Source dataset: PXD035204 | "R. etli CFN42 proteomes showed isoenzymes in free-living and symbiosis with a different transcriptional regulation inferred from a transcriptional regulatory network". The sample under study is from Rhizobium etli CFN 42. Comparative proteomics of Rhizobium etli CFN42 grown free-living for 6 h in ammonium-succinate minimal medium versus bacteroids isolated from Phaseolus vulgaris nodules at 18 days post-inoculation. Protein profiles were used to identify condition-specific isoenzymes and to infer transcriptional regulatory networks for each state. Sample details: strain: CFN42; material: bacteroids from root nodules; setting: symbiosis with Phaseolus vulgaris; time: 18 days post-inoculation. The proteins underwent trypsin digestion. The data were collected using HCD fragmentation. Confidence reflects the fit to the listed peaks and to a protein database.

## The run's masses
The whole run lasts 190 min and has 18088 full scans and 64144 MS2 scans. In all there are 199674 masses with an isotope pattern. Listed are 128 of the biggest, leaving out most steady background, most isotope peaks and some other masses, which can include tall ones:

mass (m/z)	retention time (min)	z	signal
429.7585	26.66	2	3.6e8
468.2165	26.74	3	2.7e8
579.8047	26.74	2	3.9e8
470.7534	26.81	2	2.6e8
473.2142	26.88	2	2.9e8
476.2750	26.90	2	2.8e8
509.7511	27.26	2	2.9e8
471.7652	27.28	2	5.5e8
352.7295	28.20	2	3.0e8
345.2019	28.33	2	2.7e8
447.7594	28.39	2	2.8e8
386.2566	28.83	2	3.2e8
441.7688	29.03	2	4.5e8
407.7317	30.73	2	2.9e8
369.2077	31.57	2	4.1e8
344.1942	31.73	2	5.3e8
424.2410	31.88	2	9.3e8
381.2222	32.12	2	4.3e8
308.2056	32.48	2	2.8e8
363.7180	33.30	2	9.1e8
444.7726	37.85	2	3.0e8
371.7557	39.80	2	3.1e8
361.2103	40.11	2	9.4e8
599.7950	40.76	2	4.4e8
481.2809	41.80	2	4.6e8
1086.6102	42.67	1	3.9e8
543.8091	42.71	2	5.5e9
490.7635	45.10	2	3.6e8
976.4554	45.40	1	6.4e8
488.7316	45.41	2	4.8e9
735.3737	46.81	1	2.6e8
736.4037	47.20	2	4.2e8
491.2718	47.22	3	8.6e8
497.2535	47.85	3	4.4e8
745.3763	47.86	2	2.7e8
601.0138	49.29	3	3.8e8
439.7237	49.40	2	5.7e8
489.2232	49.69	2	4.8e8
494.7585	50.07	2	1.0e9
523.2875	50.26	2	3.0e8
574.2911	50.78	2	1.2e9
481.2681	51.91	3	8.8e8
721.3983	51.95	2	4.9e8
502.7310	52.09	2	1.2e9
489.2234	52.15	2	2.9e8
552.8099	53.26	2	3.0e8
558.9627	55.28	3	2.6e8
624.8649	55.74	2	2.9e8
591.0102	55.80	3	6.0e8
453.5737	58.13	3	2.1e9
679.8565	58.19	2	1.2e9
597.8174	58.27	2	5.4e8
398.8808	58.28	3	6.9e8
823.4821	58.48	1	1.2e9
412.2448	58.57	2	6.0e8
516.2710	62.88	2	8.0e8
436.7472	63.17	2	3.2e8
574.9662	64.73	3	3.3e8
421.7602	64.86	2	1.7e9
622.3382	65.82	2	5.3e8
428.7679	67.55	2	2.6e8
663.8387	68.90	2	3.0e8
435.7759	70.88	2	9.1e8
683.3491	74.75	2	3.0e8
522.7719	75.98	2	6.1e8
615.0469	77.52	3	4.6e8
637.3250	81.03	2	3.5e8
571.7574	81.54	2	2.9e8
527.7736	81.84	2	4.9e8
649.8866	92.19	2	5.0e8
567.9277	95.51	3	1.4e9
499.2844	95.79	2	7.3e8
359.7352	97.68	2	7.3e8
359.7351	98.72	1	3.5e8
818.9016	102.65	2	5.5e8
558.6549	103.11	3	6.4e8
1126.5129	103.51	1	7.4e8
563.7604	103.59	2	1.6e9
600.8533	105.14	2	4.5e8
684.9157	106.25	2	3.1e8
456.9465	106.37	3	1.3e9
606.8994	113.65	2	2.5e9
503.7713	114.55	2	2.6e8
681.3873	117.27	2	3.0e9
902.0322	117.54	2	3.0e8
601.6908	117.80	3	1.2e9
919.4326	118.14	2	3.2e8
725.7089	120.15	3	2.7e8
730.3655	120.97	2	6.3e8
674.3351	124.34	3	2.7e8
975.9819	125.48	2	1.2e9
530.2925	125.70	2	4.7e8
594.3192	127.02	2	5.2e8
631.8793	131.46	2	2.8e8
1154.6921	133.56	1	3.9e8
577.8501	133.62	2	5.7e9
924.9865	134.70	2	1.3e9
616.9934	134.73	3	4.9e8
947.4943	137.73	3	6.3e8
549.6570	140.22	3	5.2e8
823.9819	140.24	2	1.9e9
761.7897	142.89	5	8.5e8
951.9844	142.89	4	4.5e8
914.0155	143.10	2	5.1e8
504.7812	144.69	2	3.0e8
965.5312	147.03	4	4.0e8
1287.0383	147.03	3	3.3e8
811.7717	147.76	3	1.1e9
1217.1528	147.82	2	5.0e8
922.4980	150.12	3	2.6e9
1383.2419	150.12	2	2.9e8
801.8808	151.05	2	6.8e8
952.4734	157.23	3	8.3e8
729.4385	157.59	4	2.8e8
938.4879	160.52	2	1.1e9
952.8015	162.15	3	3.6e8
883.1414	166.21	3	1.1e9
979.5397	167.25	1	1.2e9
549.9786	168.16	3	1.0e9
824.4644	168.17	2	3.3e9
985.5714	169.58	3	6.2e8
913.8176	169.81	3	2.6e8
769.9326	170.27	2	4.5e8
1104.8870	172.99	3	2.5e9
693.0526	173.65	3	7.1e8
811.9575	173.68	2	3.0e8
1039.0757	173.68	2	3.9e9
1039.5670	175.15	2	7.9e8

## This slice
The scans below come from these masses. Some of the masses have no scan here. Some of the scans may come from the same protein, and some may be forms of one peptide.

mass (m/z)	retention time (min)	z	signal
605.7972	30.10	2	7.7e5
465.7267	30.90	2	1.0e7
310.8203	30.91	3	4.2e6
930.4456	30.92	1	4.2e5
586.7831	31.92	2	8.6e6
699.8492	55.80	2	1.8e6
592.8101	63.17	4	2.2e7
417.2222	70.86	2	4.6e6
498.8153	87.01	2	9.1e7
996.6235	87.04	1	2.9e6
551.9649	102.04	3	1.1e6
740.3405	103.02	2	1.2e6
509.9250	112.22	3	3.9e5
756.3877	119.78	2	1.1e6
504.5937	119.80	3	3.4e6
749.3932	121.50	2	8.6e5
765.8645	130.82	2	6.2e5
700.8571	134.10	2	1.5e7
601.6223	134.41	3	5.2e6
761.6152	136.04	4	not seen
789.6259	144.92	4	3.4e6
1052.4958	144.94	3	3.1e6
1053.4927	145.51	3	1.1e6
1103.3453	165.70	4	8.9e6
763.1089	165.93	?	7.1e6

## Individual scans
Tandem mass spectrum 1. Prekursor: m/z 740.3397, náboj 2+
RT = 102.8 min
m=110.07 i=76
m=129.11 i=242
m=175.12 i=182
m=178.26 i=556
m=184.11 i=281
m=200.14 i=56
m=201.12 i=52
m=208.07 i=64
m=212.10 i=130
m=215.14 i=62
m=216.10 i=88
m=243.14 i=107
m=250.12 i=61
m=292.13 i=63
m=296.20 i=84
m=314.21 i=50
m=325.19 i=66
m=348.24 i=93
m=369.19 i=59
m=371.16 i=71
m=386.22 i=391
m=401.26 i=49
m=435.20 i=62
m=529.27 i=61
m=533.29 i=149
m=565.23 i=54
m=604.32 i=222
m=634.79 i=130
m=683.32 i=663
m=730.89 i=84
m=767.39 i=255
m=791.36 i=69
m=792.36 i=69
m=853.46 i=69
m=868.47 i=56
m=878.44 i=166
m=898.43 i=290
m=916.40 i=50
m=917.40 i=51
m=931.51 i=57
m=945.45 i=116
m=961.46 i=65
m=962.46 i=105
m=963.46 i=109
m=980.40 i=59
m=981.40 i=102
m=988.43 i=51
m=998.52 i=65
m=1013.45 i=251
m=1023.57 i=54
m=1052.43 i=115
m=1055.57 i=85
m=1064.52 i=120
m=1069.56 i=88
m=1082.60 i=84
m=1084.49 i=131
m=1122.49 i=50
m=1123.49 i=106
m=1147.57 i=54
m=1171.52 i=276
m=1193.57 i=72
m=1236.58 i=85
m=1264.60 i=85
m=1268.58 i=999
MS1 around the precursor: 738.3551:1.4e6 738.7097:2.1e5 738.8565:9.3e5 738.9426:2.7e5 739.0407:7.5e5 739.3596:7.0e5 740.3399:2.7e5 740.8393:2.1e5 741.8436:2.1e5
Proposed peptide: NPPSADMYAFPGGR
Reliability: high
Runners-up: -
Protein: ADP-ribose pyrophosphatase protein, mutT/nudiX family (RHE_CH01407, Q2KAC6)
Fragment assignments:
  175.12 y1+
  386.22 y4+
  533.29 y5+
  604.32 y6+
  767.39 y7+
  898.43 y8+
  1013.45 y9+
  1084.49 y10+
  1171.52 y11+
  1268.58 y12+
  634.79 y12++
  683.32 y13++
  212.10 b2+
  369.19 y4-NH3+
  292.13 b3-NH3+
  565.23 b6-NH3+
  184.11 a2+
  371.16 PSAD internal

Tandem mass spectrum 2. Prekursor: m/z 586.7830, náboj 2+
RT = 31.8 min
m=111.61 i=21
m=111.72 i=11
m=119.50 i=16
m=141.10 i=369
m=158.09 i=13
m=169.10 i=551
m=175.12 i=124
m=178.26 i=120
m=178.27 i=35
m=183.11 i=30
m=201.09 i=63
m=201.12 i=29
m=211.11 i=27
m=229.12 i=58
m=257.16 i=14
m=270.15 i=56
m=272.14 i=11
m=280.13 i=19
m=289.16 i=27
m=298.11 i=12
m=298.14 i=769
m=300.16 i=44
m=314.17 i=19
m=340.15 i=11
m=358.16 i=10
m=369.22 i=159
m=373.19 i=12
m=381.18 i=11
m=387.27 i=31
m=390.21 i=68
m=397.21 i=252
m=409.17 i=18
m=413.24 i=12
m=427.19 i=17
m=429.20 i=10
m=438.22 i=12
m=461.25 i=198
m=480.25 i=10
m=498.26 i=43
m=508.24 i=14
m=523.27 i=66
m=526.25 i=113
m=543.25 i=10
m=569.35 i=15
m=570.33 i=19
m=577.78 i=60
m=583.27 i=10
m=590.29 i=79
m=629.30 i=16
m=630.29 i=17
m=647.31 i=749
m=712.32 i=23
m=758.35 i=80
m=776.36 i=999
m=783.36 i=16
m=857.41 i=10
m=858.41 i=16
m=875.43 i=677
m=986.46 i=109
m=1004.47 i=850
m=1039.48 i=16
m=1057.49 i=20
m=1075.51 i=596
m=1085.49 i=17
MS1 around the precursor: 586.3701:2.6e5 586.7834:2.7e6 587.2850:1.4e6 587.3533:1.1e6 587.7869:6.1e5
Proposed peptide: PAEVEGEATNR
Reliability: high
Runners-up: -
Protein: D-hydantoinase/dihydropyrimidinase (dht, Q2K530)
Fragment assignments:
  175.12 y1+
  289.16 y2+
  390.21 y3+
  461.25 y4+
  590.29 y5+
  647.31 y6+
  776.36 y7+
  875.43 y8+
  438.22 y8++
  1004.47 y9+
  1075.51 y10+
  169.10 b2+
  298.14 b3+
  397.21 b4+
  526.25 b5+
  583.27 b6+
  712.32 b7+
  783.36 b8+
  158.09 y1-NH3+
  272.14 y2-NH3+
  373.19 y3-NH3+
  629.30 y6-H2O+
  630.29 y6-NH3+
  758.35 y7-H2O+
  857.41 y8-H2O+
  986.46 y9-H2O+
  1057.49 y10-H2O+
  280.13 b3-H2O+
  508.24 b5-H2O+
  141.10 a2+
  270.15 a3+
  369.22 a4+
  498.26 a5+
  577.78 p-H2O++
  201.09 AE internal
  201.12 EV-CO internal
  211.11 EV-H2O internal
  229.12 EV internal
  300.16 AEV internal
  340.15 EVE-H2O internal
  358.16 EVE internal
  429.20 AEVE internal

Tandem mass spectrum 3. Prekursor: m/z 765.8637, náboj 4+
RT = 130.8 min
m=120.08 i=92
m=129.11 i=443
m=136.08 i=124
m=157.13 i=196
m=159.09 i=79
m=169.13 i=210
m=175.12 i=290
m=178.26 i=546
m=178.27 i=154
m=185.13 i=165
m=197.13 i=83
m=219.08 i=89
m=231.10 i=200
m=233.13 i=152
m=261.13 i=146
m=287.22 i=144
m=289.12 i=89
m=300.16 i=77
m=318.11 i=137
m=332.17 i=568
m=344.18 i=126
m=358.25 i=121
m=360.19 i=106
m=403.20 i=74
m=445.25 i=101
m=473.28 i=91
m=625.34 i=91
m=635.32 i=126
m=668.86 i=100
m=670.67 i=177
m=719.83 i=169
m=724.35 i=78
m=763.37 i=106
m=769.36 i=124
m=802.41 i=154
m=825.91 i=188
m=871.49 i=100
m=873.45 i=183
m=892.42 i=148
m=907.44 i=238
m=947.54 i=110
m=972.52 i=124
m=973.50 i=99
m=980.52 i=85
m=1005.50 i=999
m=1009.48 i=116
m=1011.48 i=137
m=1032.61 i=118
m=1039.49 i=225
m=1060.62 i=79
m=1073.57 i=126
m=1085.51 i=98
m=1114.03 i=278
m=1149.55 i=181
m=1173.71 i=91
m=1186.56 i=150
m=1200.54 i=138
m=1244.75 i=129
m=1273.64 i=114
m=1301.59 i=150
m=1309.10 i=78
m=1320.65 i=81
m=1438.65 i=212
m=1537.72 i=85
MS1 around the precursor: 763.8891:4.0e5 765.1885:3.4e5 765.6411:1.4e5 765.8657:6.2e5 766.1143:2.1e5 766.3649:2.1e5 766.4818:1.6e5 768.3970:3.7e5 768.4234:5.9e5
Proposed peptide: AIM(ox)IADMAGC(cam)PVYIVHTSC(cam)EQAHEAIR selected as M+1
Reliability: high
Runners-up: -
Protein: D-hydantoinase/dihydropyrimidinase (dht, Q2K530)
Fragment assignments:
  175.12 y1+
  625.34 y5+
  1200.54 y10+
  1301.59 y11+
  1438.65 y12+
  719.83 y12++
  1537.72 y13+
  769.36 y13++
  825.91 y14++
  907.44 y15++
  1005.50 y17++
  670.67 y17+++
  1085.51 y18++
  1114.03 y19++
  1149.55 y20++
  185.13 b2+
  332.17 b3+
  445.25 b4+
  157.13 a2+
  169.13 PV-CO internal
  197.13 PV internal
  233.13 IM(ox)-CO internal
  261.13 IM(ox) internal
  300.16 IAD internal
  318.11 ADM internal
  360.19 PVY internal
  473.28 PVYI internal
  136.08 imm. Y

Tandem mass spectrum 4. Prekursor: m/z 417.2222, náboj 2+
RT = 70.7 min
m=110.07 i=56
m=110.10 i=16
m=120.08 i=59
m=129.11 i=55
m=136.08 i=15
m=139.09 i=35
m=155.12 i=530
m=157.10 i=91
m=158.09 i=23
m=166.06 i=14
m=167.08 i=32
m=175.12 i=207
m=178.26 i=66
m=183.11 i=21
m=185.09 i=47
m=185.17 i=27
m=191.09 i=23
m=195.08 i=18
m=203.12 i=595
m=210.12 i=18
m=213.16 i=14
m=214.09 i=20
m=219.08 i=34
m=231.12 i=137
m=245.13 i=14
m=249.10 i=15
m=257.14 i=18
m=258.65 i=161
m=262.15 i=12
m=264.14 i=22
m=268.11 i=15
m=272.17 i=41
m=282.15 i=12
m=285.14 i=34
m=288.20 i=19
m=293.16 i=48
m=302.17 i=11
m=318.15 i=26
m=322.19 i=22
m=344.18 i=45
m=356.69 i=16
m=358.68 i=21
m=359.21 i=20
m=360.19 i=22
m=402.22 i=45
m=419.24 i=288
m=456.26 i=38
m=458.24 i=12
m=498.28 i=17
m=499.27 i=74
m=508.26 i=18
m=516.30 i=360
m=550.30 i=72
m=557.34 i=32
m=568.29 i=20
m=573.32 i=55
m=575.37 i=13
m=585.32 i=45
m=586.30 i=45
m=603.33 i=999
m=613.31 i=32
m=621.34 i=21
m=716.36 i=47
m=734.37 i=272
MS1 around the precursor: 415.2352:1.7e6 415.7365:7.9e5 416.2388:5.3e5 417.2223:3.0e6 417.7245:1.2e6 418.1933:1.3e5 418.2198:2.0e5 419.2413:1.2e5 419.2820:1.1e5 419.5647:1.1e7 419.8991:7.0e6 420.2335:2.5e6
Proposed peptide: VMSPPFR
Reliability: high
Runners-up: -
Protein: D-hydantoinase/dihydropyrimidinase (dht, Q2K530)
Fragment assignments:
  175.12 y1+
  322.19 y2+
  419.24 y3+
  516.30 y4+
  258.65 y4++
  603.33 y5+
  302.17 y5++
  734.37 y6+
  231.12 b2+
  318.15 b3+
  158.09 y1-NH3+
  402.22 y3-NH3+
  498.28 y4-H2O+
  499.27 y4-NH3+
  585.32 y5-H2O+
  586.30 y5-NH3+
  293.16 y5-H2O++
  716.36 y6-H2O+
  358.68 y6-H2O++
  203.12 a2+
  157.10 SP-CO internal
  167.08 SP-H2O internal
  185.09 SP internal
  191.09 MS-CO internal
  219.08 MS internal
  245.13 PF internal
  264.14 SPP-H2O internal
  282.15 SPP internal
  120.08 imm. F

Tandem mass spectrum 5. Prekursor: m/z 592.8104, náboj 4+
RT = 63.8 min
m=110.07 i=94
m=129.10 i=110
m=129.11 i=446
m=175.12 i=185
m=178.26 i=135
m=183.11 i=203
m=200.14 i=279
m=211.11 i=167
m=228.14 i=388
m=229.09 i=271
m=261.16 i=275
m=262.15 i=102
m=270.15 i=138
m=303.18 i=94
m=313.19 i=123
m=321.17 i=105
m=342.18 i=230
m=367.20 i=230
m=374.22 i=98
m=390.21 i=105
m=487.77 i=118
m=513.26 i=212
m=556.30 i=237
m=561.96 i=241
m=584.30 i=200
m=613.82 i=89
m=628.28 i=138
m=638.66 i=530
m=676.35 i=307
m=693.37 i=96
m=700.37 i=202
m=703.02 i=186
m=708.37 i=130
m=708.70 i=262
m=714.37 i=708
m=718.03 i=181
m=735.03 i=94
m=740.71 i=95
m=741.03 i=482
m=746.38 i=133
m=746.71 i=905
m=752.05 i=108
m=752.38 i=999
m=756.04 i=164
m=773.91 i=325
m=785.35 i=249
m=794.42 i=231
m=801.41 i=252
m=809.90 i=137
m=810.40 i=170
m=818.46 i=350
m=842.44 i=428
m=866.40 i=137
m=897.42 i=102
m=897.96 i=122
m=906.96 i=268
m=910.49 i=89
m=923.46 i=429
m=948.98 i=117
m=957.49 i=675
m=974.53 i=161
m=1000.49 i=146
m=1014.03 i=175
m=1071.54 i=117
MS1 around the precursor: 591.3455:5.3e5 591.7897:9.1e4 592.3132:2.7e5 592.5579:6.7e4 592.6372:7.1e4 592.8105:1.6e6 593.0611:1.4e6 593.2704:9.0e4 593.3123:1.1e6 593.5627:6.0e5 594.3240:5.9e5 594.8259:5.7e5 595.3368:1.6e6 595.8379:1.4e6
Proposed peptide: unknown

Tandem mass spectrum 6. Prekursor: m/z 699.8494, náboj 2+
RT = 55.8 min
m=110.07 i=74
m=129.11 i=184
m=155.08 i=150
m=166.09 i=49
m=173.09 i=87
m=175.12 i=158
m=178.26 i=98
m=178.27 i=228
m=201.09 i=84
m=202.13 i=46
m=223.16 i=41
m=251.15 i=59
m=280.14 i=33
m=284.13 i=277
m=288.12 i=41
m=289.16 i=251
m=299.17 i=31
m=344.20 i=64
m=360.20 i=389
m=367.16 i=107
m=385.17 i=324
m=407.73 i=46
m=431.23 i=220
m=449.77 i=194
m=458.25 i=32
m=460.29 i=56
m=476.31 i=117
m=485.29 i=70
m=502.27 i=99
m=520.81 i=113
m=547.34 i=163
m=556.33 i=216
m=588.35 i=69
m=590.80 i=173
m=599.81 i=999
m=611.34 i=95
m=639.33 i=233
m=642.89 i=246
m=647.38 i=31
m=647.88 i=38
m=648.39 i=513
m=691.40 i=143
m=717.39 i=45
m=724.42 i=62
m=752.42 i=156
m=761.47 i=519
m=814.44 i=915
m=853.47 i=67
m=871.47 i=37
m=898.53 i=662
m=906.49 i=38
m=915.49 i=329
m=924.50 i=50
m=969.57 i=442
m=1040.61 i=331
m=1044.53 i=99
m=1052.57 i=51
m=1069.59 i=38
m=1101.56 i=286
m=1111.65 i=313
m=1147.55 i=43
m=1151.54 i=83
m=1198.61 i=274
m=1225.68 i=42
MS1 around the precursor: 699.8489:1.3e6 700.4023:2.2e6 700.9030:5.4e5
Proposed peptide: AEPGETPEQTALR
Reliability: high
Runners-up: -
Protein: ADP-ribose pyrophosphatase protein, mutT/nudiX family (RHE_CH01407, Q2KAC6)
Fragment assignments:
  175.12 y1+
  460.29 y4+
  588.35 y5+
  717.39 y6+
  814.44 y7+
  407.73 y7++
  915.49 y8+
  458.25 y8++
  1044.53 y9+
  1101.56 y10+
  1198.61 y11+
  599.81 y11++
  201.09 b2+
  590.80 y11-H2O++
  173.09 a2+
  284.13 EPG internal
  288.12 GET internal
  385.17 PGET internal

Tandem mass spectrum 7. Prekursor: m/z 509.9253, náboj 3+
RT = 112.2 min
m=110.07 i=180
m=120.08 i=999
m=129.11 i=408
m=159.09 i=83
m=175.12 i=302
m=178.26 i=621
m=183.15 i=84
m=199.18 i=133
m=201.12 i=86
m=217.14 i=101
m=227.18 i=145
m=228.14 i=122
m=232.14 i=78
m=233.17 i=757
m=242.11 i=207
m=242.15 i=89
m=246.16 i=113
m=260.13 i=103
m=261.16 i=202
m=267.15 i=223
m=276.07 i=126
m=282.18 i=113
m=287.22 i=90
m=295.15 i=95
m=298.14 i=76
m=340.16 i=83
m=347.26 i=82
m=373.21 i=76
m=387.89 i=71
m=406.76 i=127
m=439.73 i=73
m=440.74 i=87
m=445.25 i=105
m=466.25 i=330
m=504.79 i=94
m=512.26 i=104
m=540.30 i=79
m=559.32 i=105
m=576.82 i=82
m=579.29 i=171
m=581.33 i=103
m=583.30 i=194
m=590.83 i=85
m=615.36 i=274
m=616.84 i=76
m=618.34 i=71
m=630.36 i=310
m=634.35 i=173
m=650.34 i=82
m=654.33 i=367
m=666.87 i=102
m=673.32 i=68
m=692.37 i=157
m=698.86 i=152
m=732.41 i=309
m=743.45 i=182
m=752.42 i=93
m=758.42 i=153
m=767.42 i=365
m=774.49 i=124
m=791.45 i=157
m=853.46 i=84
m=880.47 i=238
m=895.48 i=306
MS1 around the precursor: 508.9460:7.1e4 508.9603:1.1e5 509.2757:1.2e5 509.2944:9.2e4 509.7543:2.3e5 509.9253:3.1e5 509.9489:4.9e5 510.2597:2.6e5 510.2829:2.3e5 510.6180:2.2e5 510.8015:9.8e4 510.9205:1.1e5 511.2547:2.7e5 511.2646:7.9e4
Proposed peptide: MPM(ox)LWTHGVNIGR
Reliability: fairly high
Runners-up: -
Protein: D-hydantoinase/dihydropyrimidinase (dht, Q2K530)
Fragment assignments:
  175.12 y1+
  232.14 y2+
  615.36 y6+
  752.42 y7+
  853.46 y8+
  576.82 y10++
  650.34 y11++
  698.86 y12++
  466.25 y12+++
  618.34 y11-CH4SO++
  666.87 y12-CH4SO++
  110.07 imm. H
  159.09 imm. W
Probable second peptide in the scan: FLSTALQLAAHEAR, charge 3, m/z 509.95; its peaks: y2+ 246.16, b2+ 261.16, y4+ 512.26, y5+ 583.30, y6+ 654.33, y7+ 767.42, y8+ 895.48

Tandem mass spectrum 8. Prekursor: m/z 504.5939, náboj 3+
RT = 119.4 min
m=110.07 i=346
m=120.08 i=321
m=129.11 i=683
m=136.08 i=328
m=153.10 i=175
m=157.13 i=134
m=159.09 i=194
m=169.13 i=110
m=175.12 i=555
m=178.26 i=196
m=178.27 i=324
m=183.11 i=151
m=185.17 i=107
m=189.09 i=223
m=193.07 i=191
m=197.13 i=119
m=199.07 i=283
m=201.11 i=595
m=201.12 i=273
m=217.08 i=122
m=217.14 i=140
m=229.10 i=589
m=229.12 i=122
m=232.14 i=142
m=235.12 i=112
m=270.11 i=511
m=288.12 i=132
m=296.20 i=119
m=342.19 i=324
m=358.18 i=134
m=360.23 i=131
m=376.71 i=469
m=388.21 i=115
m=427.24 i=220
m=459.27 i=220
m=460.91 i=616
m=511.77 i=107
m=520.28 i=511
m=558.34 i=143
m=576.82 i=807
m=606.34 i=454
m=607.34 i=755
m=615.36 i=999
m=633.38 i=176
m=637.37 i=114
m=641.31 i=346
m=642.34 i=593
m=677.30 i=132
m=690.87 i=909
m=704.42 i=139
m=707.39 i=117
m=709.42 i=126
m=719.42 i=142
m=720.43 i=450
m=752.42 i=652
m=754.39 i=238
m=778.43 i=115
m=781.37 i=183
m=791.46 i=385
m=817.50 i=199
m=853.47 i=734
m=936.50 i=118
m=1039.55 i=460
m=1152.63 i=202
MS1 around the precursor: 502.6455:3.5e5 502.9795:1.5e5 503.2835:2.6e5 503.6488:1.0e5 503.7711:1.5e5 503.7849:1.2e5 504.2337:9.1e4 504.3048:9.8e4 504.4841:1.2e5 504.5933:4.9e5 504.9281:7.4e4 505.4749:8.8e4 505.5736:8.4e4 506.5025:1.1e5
Compared with scan 7, this peptide measures about 15.99 Da lighter. Recurring here: scan 7's y1+, y2+, y6+, y7+, y8+ and y10++. Shifted by that mass, divided by the ion's charge: that scan's y11++ to 642.34, y12++ to 690.87, y12+++ to 460.91.
Proposed peptide: MPMLWTHGVNIGR
Reliability: high
Runners-up: -
Protein: D-hydantoinase/dihydropyrimidinase (dht, Q2K530)
Fragment assignments:
  175.12 y1+
  232.14 y2+
  459.27 y4+
  558.34 y5+
  615.36 y6+
  752.42 y7+
  376.71 y7++
  853.47 y8+
  427.24 y8++
  1039.55 y9+
  520.28 y9++
  1152.63 y10+
  576.82 y10++
  642.34 y11++
  690.87 y12++
  460.91 y12+++
  229.10 b2+
  511.77 y9-NH3++
  201.11 a2+
  342.19 PML internal
  110.07 imm. H
  159.09 imm. W

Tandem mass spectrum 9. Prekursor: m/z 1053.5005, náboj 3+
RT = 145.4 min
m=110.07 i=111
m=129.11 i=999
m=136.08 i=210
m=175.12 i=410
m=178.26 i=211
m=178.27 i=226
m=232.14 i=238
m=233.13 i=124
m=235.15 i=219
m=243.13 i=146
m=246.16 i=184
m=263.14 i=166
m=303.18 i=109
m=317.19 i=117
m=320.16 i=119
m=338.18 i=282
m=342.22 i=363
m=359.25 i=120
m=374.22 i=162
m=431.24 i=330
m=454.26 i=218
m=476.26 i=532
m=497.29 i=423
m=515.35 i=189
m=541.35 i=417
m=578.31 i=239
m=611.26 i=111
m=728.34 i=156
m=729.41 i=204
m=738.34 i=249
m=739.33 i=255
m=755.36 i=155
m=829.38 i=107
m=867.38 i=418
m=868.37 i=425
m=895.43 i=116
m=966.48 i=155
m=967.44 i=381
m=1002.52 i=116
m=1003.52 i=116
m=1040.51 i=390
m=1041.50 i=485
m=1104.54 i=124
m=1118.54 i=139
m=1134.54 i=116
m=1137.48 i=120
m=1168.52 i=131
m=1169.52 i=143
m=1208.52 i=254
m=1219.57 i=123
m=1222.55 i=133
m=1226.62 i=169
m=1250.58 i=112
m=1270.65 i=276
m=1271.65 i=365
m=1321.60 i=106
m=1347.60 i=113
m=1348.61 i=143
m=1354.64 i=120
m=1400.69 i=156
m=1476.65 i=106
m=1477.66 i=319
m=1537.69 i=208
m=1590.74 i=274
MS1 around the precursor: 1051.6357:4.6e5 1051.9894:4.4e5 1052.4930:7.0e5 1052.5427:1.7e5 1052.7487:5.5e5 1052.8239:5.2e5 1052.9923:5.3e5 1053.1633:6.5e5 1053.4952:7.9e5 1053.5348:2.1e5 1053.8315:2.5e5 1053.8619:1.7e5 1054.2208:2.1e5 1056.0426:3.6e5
Proposed peptide: VYGEPLIQHLTLDESEYSNPDWDHAAR selected as M+3
Reliability: medium
Runners-up: -
Protein: D-hydantoinase/dihydropyrimidinase (dht, Q2K530), if the peptide is right
Fragment assignments:
  175.12 y1+
  246.16 y2+
  317.19 y3+
  454.26 y4+
  755.36 y6+
  967.44 y8+
  1168.52 y10+
  263.14 b2+
  320.16 b3+
  738.34 y6-NH3+
  1134.54 b20-H2O++
  235.15 a2+
  110.07 imm. H
  136.08 imm. Y
  1169.52 y10+ isotope

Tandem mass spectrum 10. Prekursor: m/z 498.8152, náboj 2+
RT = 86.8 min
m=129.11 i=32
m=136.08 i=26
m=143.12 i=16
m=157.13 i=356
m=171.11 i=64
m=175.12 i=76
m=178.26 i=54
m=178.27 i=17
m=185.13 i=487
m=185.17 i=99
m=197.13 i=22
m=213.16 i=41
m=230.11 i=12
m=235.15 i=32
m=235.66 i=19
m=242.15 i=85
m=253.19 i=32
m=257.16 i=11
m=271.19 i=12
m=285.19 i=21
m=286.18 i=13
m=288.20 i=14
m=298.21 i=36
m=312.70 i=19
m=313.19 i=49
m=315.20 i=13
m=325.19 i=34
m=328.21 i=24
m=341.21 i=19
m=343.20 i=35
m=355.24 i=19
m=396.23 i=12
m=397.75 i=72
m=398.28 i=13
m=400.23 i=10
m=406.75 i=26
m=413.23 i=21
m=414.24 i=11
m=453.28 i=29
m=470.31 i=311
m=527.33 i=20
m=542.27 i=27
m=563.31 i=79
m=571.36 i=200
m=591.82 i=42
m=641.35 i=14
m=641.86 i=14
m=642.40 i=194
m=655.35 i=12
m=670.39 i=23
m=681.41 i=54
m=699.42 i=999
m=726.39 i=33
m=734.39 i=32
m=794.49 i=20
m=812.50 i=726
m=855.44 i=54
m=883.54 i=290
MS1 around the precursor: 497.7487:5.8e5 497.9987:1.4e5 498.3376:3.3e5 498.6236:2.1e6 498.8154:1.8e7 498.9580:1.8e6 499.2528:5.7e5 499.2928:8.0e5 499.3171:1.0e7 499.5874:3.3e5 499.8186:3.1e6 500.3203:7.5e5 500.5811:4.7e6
Proposed peptide: IALGATPVVR
Reliability: high
Runners-up: -
Protein: Probable glycine betaine ABC transporter, substrate binding protein (RHE_CH00485, Q2KCY0)
Fragment assignments:
  175.12 y1+
  470.31 y4+
  571.36 y5+
  286.18 y5++
  642.40 y6+
  699.42 y7+
  812.50 y8+
  406.75 y8++
  883.54 y9+
  185.13 b2+
  298.21 b3+
  355.24 b4+
  257.16 y2-NH3+
  453.28 y4-NH3+
  312.70 y6-H2O++
  313.19 y6-NH3++
  681.41 y7-H2O+
  341.21 y7-H2O++
  794.49 y8-H2O+
  397.75 y8-H2O++
  157.13 a2+
  143.12 LG-CO internal
  171.11 LG internal
  197.13 PV internal
  230.11 GAT internal
  242.15 ALG internal
  343.20 LGAT internal

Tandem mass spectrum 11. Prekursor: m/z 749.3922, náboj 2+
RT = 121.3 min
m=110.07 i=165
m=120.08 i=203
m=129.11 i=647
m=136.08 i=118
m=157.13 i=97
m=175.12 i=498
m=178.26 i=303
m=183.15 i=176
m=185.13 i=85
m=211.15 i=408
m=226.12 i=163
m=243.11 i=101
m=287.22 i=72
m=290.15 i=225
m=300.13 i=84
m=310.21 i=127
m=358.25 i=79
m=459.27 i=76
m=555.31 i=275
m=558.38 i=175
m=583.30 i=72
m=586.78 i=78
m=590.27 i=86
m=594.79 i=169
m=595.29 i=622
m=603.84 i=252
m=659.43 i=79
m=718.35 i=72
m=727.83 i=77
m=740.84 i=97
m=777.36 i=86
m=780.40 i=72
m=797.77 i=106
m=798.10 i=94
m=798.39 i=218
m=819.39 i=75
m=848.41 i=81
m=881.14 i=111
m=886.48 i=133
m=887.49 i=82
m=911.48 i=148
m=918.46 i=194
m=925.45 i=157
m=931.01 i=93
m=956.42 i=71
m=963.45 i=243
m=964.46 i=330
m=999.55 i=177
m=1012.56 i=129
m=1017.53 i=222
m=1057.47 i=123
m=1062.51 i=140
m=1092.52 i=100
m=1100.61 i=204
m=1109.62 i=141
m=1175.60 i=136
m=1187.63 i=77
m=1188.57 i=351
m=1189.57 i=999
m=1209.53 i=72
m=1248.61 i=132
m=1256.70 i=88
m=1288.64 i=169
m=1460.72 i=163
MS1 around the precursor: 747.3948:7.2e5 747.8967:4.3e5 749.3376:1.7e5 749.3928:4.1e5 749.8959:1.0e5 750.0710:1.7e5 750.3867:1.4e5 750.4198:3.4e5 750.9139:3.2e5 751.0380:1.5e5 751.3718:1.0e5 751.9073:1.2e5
Proposed peptide: LPVPQSVLEC(cam)AER
Reliability: fairly high
Runners-up: -
Protein: ADP-ribose pyrophosphatase protein, mutT/nudiX family (RHE_CH01407, Q2KAC6)
Fragment assignments:
  175.12 y1+
  777.36 y6+
  963.45 y8+
  1188.57 y10+
  594.79 y10++
  211.15 b2+
  310.21 b3+
  183.15 a2+

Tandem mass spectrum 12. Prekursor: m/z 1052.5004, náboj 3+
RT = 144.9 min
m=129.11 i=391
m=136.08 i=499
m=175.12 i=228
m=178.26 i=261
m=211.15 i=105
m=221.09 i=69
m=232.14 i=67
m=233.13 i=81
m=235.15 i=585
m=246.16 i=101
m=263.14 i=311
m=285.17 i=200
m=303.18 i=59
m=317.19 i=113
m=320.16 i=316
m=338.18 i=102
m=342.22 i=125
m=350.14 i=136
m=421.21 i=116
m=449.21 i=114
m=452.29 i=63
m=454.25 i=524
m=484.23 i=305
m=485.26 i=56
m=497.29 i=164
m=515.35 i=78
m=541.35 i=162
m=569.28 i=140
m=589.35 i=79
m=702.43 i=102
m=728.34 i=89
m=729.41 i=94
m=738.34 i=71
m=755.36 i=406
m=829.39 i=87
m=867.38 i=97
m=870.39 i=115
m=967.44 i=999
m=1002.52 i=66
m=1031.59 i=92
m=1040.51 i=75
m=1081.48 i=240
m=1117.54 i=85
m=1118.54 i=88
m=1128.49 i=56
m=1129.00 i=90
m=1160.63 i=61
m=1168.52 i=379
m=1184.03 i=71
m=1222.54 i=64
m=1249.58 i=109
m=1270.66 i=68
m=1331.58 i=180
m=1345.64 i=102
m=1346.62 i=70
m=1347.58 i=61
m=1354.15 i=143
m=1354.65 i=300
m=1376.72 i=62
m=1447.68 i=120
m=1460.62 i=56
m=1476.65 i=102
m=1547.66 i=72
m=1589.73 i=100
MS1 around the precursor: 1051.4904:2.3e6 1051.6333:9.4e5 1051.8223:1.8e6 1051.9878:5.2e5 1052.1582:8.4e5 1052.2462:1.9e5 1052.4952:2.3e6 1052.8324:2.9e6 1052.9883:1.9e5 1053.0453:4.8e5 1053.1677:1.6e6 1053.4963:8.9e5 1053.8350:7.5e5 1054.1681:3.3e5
Proposed peptide: VYGEPLIQHLTLDESEYSNPDWDHAAR
Reliability: high
Runners-up: -
Protein: D-hydantoinase/dihydropyrimidinase (dht, Q2K530)
Fragment assignments:
  175.12 y1+
  246.16 y2+
  317.19 y3+
  454.25 y4+
  569.28 y5+
  755.36 y6+
  870.39 y7+
  967.44 y8+
  484.23 y8++
  1081.48 y9+
  1168.52 y10+
  1331.58 y11+
  1460.62 y12+
  1547.66 y13+
  1354.15 y23++
  263.14 b2+
  320.16 b3+
  449.21 b4+
  738.34 y6-NH3+
  1184.03 y20-NH3++
  1345.64 y23-NH3++
  235.15 a2+
  421.21 a4+
  211.15 PL internal
  221.09 YG internal
  350.14 YGE internal
  452.29 PLIQ internal
  589.35 PLIQH internal
  702.43 PLIQHL internal
  136.08 imm. Y
  1354.65 y23++ isotope

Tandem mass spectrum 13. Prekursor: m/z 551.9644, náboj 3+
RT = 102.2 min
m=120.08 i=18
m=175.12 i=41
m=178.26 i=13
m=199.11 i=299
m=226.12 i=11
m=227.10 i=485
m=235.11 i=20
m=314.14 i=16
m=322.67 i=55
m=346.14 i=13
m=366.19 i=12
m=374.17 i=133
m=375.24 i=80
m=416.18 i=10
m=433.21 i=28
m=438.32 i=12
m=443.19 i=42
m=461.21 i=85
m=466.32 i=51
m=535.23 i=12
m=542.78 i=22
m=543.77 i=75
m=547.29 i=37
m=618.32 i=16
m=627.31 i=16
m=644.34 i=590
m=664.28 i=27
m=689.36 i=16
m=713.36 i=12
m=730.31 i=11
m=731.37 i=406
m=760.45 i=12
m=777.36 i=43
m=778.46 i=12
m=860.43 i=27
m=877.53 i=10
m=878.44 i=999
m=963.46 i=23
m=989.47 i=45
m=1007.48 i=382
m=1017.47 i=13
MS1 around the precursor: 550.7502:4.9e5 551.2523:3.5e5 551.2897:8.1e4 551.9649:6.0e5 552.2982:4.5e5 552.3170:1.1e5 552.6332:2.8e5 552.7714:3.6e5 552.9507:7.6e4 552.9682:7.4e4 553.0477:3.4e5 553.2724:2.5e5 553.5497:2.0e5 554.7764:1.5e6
Relative to scan 11, this peptide measures about 156.10 Da heavier. The peaks in common include scan 11's y1+, y6+ and y8+. Moved by the same mass: scan 11's b3+ to 466.32 (b4+ here).
Proposed peptide: RLPVPQSVLEC(cam)AER
Reliability: high
Runners-up: -
Protein: ADP-ribose pyrophosphatase protein, mutT/nudiX family (RHE_CH01407, Q2KAC6)
Fragment assignments:
  175.12 y1+
  535.23 y4+
  664.28 y5+
  777.36 y6+
  963.46 y8+
  466.32 b4+
  778.46 b7+
  877.53 b8+
  760.45 b7-H2O+
  438.32 a4+

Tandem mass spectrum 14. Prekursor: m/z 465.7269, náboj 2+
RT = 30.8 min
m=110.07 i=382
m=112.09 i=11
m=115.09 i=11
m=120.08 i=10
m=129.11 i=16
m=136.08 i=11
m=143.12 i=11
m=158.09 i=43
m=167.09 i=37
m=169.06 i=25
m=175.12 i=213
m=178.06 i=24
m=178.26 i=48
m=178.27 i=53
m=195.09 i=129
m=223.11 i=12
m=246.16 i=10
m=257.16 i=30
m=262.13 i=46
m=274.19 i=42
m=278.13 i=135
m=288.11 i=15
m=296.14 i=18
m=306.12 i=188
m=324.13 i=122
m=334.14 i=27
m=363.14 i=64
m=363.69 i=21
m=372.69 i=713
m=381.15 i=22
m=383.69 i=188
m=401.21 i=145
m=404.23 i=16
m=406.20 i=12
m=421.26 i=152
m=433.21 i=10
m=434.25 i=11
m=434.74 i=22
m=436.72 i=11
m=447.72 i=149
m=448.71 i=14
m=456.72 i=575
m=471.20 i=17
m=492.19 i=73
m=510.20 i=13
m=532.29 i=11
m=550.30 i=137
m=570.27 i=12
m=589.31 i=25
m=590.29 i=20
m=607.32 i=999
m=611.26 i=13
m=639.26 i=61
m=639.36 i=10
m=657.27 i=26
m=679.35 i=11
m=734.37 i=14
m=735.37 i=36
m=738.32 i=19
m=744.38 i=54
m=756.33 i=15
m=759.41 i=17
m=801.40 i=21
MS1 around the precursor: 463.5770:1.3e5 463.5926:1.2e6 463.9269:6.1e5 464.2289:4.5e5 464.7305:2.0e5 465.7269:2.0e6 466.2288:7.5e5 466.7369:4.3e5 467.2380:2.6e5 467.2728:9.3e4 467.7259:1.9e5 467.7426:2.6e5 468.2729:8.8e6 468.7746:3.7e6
Proposed peptide: EGHGEFVR
Reliability: high
Runners-up: -
Protein: D-hydantoinase/dihydropyrimidinase (dht, Q2K530)
Fragment assignments:
  175.12 y1+
  274.19 y2+
  421.26 y3+
  550.30 y4+
  607.32 y5+
  744.38 y6+
  372.69 y6++
  801.40 y7+
  401.21 y7++
  324.13 b3+
  381.15 b4+
  510.20 b5+
  657.27 b6+
  756.33 b7+
  158.09 y1-NH3+
  257.16 y2-NH3+
  404.23 y3-NH3+
  532.29 y4-H2O+
  589.31 y5-H2O+
  590.29 y5-NH3+
  363.69 y6-H2O++
  169.06 b2-H2O+
  306.12 b3-H2O+
  363.14 b4-H2O+
  492.19 b5-H2O+
  639.26 b6-H2O+
  738.32 b7-H2O+
  296.14 a3+
  456.72 p-H2O++
  167.09 GH-CO internal
  195.09 GH internal
  334.14 GEF internal
  433.21 GEFV internal
  471.20 HGEF internal
  110.07 imm. H
  112.09 imm. R-NH3
  120.08 imm. F

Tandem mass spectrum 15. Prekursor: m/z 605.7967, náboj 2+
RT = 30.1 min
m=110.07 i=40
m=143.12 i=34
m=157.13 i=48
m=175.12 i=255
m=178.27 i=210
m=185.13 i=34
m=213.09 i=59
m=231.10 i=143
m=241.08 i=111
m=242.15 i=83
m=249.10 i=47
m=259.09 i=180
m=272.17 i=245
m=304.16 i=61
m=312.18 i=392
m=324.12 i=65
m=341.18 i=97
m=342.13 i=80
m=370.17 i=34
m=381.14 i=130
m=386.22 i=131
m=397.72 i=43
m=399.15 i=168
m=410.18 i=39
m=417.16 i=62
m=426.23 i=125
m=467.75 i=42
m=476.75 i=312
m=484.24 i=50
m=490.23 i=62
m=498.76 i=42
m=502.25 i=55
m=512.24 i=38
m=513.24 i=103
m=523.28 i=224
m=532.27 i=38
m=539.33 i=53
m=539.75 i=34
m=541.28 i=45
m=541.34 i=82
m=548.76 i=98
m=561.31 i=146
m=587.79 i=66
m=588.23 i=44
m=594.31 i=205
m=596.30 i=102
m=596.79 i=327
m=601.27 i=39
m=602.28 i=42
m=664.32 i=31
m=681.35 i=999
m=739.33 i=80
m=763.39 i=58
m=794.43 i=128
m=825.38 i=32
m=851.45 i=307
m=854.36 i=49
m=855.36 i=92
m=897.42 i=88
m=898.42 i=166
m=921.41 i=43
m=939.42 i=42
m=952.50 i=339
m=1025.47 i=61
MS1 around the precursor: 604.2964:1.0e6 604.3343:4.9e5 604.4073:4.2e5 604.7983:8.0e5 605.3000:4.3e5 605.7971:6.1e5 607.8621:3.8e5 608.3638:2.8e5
Proposed peptide: EETGISAHNPR
Reliability: high
Runners-up: -
Protein: ADP-ribose pyrophosphatase protein, mutT/nudiX family (RHE_CH01407, Q2KAC6)
Fragment assignments:
  175.12 y1+
  272.17 y2+
  386.22 y3+
  523.28 y4+
  594.31 y5+
  681.35 y6+
  341.18 y6++
  794.43 y7+
  397.72 y7++
  851.45 y8+
  426.23 y8++
  952.50 y9+
  476.75 y9++
  541.28 y10++
  259.09 b2+
  417.16 b4+
  825.38 b8+
  939.42 b9+
  664.32 y6-NH3+
  467.75 y9-H2O++
  532.27 y10-H2O++
  241.08 b2-H2O+
  342.13 b3-H2O+
  399.15 b4-H2O+
  512.24 b5-H2O+
  921.41 b9-H2O+
  231.10 a2+
  596.79 p-H2O++
  410.18 SAHN internal
  110.07 imm. H

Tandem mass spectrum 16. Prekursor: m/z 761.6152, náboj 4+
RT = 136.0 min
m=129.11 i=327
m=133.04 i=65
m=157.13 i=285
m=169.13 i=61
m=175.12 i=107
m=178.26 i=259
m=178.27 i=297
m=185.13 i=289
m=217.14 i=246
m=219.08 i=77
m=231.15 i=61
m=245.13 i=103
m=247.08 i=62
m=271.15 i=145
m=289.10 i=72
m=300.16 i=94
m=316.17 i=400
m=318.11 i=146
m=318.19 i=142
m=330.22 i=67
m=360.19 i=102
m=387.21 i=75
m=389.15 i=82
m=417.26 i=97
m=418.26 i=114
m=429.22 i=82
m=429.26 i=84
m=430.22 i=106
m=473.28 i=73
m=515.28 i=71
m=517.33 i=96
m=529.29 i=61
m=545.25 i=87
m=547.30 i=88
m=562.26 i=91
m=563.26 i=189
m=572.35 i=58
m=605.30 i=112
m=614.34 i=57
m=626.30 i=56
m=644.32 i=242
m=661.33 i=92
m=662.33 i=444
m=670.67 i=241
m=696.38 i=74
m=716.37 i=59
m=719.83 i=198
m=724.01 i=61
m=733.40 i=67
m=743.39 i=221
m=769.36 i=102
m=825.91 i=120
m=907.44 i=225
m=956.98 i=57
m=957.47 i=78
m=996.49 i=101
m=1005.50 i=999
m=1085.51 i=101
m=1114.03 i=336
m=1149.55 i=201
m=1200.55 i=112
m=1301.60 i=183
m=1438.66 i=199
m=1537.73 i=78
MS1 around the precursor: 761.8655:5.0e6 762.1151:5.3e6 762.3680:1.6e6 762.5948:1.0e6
Proposed peptide: AIMIADMAGC(cam)PVYIVHTSC(cam)EQAHEAIR
Reliability: high
Runners-up: -
Protein: D-hydantoinase/dihydropyrimidinase (dht, Q2K530)
Fragment assignments:
  175.12 y1+
  696.38 y6+
  1200.55 y10+
  1301.60 y11+
  1438.66 y12+
  719.83 y12++
  1537.73 y13+
  769.36 y13++
  825.91 y14++
  907.44 y15++
  605.30 y15+++
  956.98 y16++
  1005.50 y17++
  670.67 y17+++
  1085.51 y18++
  724.01 y18+++
  1114.03 y19++
  1149.55 y20++
  185.13 b2+
  316.17 b3+
  429.26 b4+
  996.49 y17-H2O++
  157.13 a2+
  217.14 IM-CO internal
  219.08 DM-CO internal
  245.13 IM internal
  247.08 DM internal
  289.10 AGC(cam) internal
  300.16 IAD internal
  318.11 ADM internal
  360.19 PVY internal
  389.15 ADMA internal
  473.28 PVYI internal
  572.35 PVYIV internal
  133.04 imm. C(cam)
  957.47 y16++ isotope

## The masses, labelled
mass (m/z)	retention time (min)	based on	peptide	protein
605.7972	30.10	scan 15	EETGISAHNPR	ADP-ribose pyrophosphatase protein, mutT/nudiX family (Q2KAC6)
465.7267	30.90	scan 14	EGHGEFVR	dht
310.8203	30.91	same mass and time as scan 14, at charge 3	EGHGEFVR	dht
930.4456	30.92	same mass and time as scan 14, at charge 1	EGHGEFVR	dht
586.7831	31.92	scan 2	PAEVEGEATNR	dht
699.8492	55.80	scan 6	AEPGETPEQTALR	ADP-ribose pyrophosphatase protein, mutT/nudiX family (Q2KAC6)
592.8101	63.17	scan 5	unknown	-
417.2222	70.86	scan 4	VMSPPFR	dht
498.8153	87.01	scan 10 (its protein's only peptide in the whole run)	IALGATPVVR	Probable glycine betaine ABC transporter, substrate binding protein (Q2KCY0) (rests on one peptide)
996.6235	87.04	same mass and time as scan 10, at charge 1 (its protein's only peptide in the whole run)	IALGATPVVR	Probable glycine betaine ABC transporter, substrate binding protein (Q2KCY0) (rests on one peptide)
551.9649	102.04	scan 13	RLPVPQSVLEC(cam)AER	ADP-ribose pyrophosphatase protein, mutT/nudiX family (Q2KAC6)
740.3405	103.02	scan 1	NPPSADMYAFPGGR	ADP-ribose pyrophosphatase protein, mutT/nudiX family (Q2KAC6)
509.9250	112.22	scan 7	MPM(ox)LWTHGVNIGR	dht
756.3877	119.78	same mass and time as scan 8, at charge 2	MPMLWTHGVNIGR	dht
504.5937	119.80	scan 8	MPMLWTHGVNIGR	dht
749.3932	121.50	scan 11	LPVPQSVLEC(cam)AER	ADP-ribose pyrophosphatase protein, mutT/nudiX family (Q2KAC6)
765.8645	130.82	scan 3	AIM(ox)IADMAGC(cam)PVYIVHTSC(cam)EQAHEAIR selected as M+1	dht
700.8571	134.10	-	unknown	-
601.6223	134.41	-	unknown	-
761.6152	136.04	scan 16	AIMIADMAGC(cam)PVYIVHTSC(cam)EQAHEAIR	dht
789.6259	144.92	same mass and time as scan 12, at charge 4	VYGEPLIQHLTLDESEYSNPDWDHAAR	dht
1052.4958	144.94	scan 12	VYGEPLIQHLTLDESEYSNPDWDHAAR	dht
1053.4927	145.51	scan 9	VYGEPLIQHLTLDESEYSNPDWDHAAR selected as M+3 (uncertain)	dht, if the peptide is right
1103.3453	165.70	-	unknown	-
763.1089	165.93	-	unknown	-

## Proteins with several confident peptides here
- Scans 1, 6, 11, 13 and 15: 5 peptides of ADP-ribose pyrophosphatase protein, mutT/nudiX family (RHE_CH01407, Q2KAC6). These scans cover residues 74-100, 104-114 and 168-181 of its 186 residues.
- Scans 2, 3, 4, 7, 8, 12, 14 and 16: 6 peptides of D-hydantoinase/dihydropyrimidinase (dht, Q2K530). These scans cover residues 210-247, 256-282, 284-290, 343-355 and 444-451 of its 484 residues. Scan 9 may belong here too.